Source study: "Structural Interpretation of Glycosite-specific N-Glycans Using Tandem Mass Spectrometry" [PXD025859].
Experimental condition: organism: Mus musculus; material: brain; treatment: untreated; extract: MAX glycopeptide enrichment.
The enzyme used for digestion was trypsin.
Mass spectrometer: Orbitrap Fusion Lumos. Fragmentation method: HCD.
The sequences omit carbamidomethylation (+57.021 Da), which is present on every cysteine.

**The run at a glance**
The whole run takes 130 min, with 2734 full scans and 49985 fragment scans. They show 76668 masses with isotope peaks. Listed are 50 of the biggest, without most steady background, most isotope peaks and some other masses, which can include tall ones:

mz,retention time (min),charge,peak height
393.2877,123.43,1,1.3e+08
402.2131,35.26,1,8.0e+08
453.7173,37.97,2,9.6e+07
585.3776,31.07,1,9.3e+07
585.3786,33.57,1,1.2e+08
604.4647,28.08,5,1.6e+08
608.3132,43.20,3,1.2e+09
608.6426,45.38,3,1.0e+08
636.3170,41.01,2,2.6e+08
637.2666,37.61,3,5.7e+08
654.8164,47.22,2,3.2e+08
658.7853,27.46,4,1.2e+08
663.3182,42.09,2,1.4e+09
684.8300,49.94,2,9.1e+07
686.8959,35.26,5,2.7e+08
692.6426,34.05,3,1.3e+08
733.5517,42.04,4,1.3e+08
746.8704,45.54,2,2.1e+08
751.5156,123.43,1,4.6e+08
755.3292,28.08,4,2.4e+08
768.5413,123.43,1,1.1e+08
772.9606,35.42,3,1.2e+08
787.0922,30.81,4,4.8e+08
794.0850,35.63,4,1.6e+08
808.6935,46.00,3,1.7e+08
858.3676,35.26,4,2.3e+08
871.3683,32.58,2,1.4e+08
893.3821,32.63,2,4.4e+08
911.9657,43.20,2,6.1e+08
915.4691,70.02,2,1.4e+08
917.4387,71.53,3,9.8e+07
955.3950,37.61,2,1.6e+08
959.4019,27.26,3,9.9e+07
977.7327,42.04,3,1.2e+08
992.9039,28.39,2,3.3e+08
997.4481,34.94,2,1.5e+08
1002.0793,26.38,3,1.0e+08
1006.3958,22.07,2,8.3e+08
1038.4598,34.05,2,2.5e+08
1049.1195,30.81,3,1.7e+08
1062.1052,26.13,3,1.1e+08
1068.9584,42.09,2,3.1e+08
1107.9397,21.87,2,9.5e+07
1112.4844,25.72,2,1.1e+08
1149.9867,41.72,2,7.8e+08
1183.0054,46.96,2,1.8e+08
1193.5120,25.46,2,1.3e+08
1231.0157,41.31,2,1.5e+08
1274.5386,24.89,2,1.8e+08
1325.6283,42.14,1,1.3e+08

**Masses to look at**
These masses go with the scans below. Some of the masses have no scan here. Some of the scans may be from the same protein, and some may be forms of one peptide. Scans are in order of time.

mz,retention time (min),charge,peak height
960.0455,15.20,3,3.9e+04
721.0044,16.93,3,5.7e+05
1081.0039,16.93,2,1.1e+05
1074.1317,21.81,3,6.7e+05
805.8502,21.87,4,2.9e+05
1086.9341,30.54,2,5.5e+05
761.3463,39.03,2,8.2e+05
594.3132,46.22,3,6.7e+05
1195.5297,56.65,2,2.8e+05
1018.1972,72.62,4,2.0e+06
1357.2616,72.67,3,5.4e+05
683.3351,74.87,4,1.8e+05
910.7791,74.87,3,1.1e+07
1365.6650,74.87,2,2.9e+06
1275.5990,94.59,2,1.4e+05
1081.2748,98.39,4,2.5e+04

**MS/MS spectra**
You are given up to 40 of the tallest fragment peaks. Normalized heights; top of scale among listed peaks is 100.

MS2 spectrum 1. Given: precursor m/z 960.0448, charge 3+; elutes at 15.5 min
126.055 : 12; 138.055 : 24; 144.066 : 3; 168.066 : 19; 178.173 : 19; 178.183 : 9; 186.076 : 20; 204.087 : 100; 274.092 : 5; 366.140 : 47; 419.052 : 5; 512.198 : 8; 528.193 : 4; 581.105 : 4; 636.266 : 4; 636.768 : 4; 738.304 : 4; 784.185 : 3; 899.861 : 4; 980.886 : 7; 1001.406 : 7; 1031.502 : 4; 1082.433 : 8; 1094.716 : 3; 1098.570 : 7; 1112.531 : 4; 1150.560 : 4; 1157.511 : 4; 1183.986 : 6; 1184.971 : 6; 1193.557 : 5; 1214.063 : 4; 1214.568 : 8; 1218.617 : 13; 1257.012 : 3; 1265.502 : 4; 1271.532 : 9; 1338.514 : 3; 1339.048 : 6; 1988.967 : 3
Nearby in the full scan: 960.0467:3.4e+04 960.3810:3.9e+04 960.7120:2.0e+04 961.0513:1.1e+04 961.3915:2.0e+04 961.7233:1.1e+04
Explained peaks: -
Peptide: no confident match

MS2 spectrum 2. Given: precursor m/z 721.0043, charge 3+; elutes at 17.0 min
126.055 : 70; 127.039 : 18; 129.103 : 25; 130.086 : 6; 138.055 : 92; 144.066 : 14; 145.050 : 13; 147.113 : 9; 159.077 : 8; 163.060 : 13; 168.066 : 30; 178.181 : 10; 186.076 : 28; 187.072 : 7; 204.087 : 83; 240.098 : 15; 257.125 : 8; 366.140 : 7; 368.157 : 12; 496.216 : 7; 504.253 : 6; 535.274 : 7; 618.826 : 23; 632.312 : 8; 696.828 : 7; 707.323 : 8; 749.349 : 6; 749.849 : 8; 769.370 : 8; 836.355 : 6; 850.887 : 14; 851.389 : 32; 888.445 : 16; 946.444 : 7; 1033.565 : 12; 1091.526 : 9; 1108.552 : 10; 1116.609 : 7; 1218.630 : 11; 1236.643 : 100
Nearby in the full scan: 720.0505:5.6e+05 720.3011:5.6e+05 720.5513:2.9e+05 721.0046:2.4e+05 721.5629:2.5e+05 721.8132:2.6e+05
Explained peaks: 504.253 y4 | 632.312 y5 +Q | 769.370 y6 +H | 240.098 b2 +(pyro)-QQ | 368.157 b3 +Q | 496.216 b4 +Q | 696.828 y11-NH3 2+
Peptide: (pyro)-QQQQQQQQQQQHQQSNR [fairly high, 90%]
Protein: GRB10-interacting GYF protein 2 (Gigyf2, Q6Y7W8)

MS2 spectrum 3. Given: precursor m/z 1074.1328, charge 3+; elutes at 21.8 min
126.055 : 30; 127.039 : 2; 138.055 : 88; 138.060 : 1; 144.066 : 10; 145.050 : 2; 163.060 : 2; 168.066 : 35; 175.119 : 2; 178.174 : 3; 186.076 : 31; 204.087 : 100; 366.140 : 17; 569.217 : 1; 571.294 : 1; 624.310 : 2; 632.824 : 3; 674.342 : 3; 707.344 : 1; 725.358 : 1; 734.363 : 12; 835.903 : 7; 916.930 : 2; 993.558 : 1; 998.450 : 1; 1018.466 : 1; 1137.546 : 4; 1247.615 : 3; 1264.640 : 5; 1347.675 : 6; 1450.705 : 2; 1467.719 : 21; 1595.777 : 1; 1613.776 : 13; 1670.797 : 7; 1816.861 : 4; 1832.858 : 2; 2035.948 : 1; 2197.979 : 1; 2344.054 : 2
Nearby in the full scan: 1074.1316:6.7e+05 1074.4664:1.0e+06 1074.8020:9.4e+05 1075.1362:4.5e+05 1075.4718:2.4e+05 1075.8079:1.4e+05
Explained peaks: 175.119 y1 +R | 571.294 y5 | 138.055 ox HexNAc fragment | 144.066 ox HexNAc fragment | 168.066 ox HexNAc-2H2O | 186.076 ox HexNAc-H2O | 204.087 ox HexNAc | 366.140 ox HexHexNAc | 632.824 Y0 2+ | 734.363 Y1 2+ | 835.903 Y2 2+ | 916.930 Y3 2+ | 1264.640 Y0 | 1467.719 Y1 | 1613.776 Y1+Fuc | 1670.797 Y2 | 1816.861 Y2+Fuc | 1832.858 Y3
Peptide: SLLHNETSAHR plus an N-glycan near 1956 Da; its composition is open [fairly high, 90%]
Protein: Neuronal pentraxin-2 (Nptx2, O70340)

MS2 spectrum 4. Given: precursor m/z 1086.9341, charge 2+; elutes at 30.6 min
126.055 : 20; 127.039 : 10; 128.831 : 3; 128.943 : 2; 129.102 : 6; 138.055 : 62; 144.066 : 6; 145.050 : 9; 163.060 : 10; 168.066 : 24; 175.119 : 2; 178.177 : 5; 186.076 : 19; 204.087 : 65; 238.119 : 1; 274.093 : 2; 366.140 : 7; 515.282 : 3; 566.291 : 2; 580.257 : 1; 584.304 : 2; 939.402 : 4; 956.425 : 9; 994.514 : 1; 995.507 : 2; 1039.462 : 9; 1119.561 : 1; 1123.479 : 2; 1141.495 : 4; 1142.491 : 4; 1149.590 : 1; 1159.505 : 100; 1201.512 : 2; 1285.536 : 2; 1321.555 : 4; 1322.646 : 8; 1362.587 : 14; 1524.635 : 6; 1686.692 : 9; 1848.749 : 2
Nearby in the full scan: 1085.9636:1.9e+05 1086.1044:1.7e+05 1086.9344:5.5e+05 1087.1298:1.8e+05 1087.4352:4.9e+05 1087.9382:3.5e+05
Explained peaks: -
Peptide: not identified

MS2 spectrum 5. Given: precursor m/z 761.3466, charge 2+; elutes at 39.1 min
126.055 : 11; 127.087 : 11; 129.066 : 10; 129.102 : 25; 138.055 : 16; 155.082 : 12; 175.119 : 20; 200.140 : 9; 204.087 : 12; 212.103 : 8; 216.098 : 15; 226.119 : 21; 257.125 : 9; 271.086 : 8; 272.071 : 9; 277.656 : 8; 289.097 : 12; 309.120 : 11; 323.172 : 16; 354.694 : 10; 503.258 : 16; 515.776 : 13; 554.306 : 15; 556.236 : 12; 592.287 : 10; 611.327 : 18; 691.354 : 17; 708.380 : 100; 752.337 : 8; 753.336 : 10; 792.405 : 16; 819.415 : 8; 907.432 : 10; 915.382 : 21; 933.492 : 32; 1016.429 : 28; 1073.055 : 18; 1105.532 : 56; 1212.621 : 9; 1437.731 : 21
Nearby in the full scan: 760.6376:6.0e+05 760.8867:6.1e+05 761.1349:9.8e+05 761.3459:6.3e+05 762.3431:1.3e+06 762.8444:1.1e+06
Explained peaks: 175.119 y1 +R | 592.287 y5 | 691.354 y6 +V | 792.405 y7 +T | 907.432 y8 +D | 1105.532 y10 +PT | 289.097 b2 +QC | 271.086 b2-H2O | 272.071 b2-NH3 | 752.337 precursor-H2O 2+
Peptide: QCQPTDTVCASVR [high, 99%]
Protein: Lymphocyte antigen 6H (Ly6h, Q9WUC3)

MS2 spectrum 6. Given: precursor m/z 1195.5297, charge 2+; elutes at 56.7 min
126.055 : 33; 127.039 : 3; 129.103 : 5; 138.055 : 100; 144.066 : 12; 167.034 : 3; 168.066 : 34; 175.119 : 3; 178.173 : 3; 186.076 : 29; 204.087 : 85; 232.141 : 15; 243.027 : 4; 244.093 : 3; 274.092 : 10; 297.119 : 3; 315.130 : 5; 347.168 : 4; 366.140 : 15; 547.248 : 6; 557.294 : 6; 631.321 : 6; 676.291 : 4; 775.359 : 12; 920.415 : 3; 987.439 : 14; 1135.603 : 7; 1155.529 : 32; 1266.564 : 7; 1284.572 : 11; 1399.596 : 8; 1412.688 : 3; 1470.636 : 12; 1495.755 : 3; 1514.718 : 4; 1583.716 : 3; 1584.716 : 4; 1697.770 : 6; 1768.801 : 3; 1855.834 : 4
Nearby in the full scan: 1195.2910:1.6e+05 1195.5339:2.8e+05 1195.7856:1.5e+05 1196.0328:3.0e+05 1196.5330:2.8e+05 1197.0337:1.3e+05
Explained peaks: 175.119 y1 +R | 232.141 y2 +G | 347.168 y3 +D | 547.248 y5 +AE | 676.291 y6 +E | 775.359 y7 +V | 987.439 y9 +PD | 1155.529 y11 +PA | 1284.572 y12 +E | 1399.596 y13 +D | 1470.636 y14 +A | 1583.716 y15 +L | 1697.770 y16 +N | 1768.801 y17 +A | 1855.834 y18 +S | 920.415 b10 | 1266.564 y12-H2O | 244.093 b3-H2O | 315.130 b4-H2O | 1584.716 y15 isotope
Peptide: SSSAMASANLADEPAPDVEAEDGR [high, 99%]
Protein: Caskin-1 (Caskin1, Q6P9K8)

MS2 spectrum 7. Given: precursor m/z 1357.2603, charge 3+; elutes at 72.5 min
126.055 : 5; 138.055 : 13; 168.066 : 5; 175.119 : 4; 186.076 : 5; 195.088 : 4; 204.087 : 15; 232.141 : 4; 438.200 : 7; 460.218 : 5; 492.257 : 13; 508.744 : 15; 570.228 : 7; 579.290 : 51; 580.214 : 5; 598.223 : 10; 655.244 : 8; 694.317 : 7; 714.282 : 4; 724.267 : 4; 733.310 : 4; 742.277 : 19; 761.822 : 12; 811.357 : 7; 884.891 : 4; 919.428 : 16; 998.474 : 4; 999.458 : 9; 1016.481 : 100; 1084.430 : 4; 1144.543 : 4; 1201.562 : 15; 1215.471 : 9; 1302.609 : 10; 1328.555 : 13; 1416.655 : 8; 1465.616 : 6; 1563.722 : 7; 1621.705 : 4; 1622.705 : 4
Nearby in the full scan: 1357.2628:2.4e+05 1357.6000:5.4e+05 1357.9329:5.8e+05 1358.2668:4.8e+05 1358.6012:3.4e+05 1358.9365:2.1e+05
Explained peaks: 175.119 y1 +R | 232.141 y2 +G | 492.257 y4 +PY | 579.290 y5 +S | 694.317 y6 +D | 919.428 y8 +PQ | 460.218 y8 2+ | 1016.481 y9 +P | 508.744 y9 2+ | 1144.543 y10 +Q | 1201.562 y11 +G | 1302.609 y12 +T | 1416.655 y13 +N | 1563.722 y14 +F | 598.223 b6 | 655.244 b7 +G | 742.277 b8 +S | 1084.430 b12 | 1215.471 b13 +M | 1328.555 b14 +L | 1465.616 b15 +H | 733.310 b15 2+ | 761.822 b16 2+ +G | 1621.705 b17 +V | 811.357 b17 2+ | 884.891 b18 2+ +F | 998.474 y9-H2O | 999.458 y9-NH3 | 580.214 b6-H2O | 724.267 b8-H2O | 570.228 a6 | 714.282 a8 | 195.088 internal HG | 438.200 internal PPQD | 1622.705 b17 isotope
Peptide: DNSGSHGSPTSGMLHGVFFSCNTEFNTGQPPQDSPYGR [high, 99%]
Protein: Phytanoyl-CoA hydroxylase-interacting protein (Phyhip, Q8K0S0)

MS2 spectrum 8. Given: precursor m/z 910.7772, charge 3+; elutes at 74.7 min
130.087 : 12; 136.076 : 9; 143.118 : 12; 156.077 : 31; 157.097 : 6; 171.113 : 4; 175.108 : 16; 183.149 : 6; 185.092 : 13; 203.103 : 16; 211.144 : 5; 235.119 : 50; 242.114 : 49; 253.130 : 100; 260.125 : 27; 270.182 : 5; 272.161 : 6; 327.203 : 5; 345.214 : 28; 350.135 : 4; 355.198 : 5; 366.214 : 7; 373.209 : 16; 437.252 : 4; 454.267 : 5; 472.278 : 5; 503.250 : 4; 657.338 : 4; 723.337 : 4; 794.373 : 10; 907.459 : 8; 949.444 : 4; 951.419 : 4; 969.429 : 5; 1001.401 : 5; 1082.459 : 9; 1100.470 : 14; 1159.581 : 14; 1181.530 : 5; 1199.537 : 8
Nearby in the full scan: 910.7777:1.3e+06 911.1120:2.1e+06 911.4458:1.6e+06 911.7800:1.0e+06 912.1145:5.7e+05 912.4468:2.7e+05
Explained peaks: 156.077 y1 +H | 253.130 y2 +P | 366.214 y3 +L | 437.252 y4 +A | 657.338 y6 +GY | 949.444 y8 +YE | 1159.581 y10 +PI | 203.103 b2 +TT | 260.125 b3 +G | 373.209 b4 +I | 472.278 b5 +V | 235.119 y2-H2O | 185.092 b2-H2O | 242.114 b3-H2O | 355.198 b4-H2O | 454.267 b5-H2O | 175.108 a2 | 345.214 a4 | 143.118 internal GI-CO | 157.097 internal GV | 171.113 internal GI | 183.149 internal PI-CO | 211.144 internal PI | 270.182 internal GIV | 272.161 internal TGI | 350.135 internal YEG | 503.250 internal PIYE | 723.337 internal PIYEGY | 136.076 Imm-Y
Peptide: TTGIVMDSGDGVTHTVPIYEGYALPH [fairly high, 90%]
Protein: Actin, cytoplasmic 2 (Actg1, P63260) (or a close relative)

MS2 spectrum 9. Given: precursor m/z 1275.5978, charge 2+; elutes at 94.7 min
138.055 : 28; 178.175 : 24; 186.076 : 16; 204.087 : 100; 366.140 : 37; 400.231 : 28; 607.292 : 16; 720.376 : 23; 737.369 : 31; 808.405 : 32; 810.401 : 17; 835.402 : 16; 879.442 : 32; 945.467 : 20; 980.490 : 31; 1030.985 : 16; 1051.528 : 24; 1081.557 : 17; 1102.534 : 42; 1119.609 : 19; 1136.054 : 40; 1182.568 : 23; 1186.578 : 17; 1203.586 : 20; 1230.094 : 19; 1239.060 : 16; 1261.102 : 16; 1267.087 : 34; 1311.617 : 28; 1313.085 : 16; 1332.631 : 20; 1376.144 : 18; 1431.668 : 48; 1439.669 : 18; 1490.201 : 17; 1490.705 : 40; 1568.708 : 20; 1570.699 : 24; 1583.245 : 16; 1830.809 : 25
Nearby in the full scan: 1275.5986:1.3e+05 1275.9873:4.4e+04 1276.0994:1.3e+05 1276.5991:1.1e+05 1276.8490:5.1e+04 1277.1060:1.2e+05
Explained peaks: 737.369 y7 | 808.405 y8 +A | 879.442 y9 +A | 980.490 y10 +T | 1051.528 y11 +A | 1182.568 y12 +M | 1311.617 y13 +E | 1439.669 y14 +Q | 1568.708 y15 +E | 1830.809 y17 +DF | 607.292 b5 | 720.376 b6 +L | 835.402 b7 +D | 1570.699 b13 | 1267.087 precursor-NH3 2+
Peptide: LCYVALDFEQEMATAASSSSLEK [high, 99%]
Protein: Actin, cytoplasmic 2 (Actg1, P63260) (or a close relative)

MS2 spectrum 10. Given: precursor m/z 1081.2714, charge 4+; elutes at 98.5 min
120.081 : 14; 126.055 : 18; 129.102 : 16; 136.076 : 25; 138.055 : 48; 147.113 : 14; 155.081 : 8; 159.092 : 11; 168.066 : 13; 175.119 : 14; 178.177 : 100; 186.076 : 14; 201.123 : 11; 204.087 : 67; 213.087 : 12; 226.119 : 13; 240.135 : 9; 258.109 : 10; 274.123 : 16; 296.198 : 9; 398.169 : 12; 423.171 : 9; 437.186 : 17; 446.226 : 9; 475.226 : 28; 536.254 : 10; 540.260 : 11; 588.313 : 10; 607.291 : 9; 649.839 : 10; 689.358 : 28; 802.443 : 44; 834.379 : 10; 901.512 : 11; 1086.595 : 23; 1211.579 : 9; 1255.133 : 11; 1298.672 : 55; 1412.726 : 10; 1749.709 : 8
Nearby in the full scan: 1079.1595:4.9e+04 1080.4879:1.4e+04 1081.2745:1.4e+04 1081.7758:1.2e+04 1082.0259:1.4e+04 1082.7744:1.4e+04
Explained peaks: 175.119 y1 +R | 475.226 y4 +GNE | 588.313 y5 +I | 689.358 y6 +T | 802.443 y7 +I | 901.512 y8 +V | 1086.595 y10 +GQ | 1298.672 y12 +PD | 649.839 y12 2+ | 1255.133 y23 2+ | 274.123 b2 +LC | 437.186 b3 +Y | 536.254 b4 +V | 607.291 b5 +A | 201.123 internal SL | 213.087 internal PD | 258.109 internal EQ | 398.169 internal PDGQ | 423.171 internal CYV | 120.081 Imm-F | 136.076 Imm-Y
Peptide: LCYVALDFEQEMATAASSSSLEKSYELPDGQVITIGNER [fairly high, 90%]
Protein: Actin, cytoplasmic 2 (Actg1, P63260) (or a close relative)

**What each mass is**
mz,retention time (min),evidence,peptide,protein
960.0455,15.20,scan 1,no label,-
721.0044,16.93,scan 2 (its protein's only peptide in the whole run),(pyro)-QQQQQQQQQQQHQQSNR,Gigyf2 (rests on one peptide)
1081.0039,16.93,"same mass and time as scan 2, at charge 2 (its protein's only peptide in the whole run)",(pyro)-QQQQQQQQQQQHQQSNR,Gigyf2 (rests on one peptide)
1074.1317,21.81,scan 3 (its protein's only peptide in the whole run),"SLLHNETSAHR, glycosylated (about 1956 Da of glycan, composition uncertain)",Nptx2 (rests on one peptide)
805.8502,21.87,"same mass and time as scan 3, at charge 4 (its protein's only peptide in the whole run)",SLLHNETSAHR carrying about 1956 Da of N-glycan of unsettled composition,Nptx2 (rests on one peptide)
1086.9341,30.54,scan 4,no label,-
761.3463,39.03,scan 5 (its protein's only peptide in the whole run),QCQPTDTVCASVR,Ly6h (rests on one peptide)
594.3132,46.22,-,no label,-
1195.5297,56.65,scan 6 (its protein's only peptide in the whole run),SSSAMASANLADEPAPDVEAEDGR,Caskin1 (rests on one peptide)
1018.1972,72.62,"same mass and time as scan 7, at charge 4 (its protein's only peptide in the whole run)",DNSGSHGSPTSGMLHGVFFSCNTEFNTGQPPQDSPYGR,Phyhip (rests on one peptide)
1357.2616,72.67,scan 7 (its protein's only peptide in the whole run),DNSGSHGSPTSGMLHGVFFSCNTEFNTGQPPQDSPYGR,Phyhip (rests on one peptide)
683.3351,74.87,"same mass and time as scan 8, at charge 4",TTGIVMDSGDGVTHTVPIYEGYALPH,Actg1 (or a close relative)
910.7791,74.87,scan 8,TTGIVMDSGDGVTHTVPIYEGYALPH,Actg1 (or a close relative)
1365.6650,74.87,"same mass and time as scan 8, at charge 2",TTGIVMDSGDGVTHTVPIYEGYALPH,Actg1 (or a close relative)
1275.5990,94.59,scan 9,LCYVALDFEQEMATAASSSSLEK,Actg1 (or a close relative)
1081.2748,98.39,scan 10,LCYVALDFEQEMATAASSSSLEKSYELPDGQVITIGNER,Actg1 (or a close relative)

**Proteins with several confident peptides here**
- Scans 8, 9 and 10: 3 peptides of Actin, cytoplasmic 2 (Actg1, P63260). These scans cover residues 148-173 and 216-254 of its 375 residues. Each could also come from a close relative.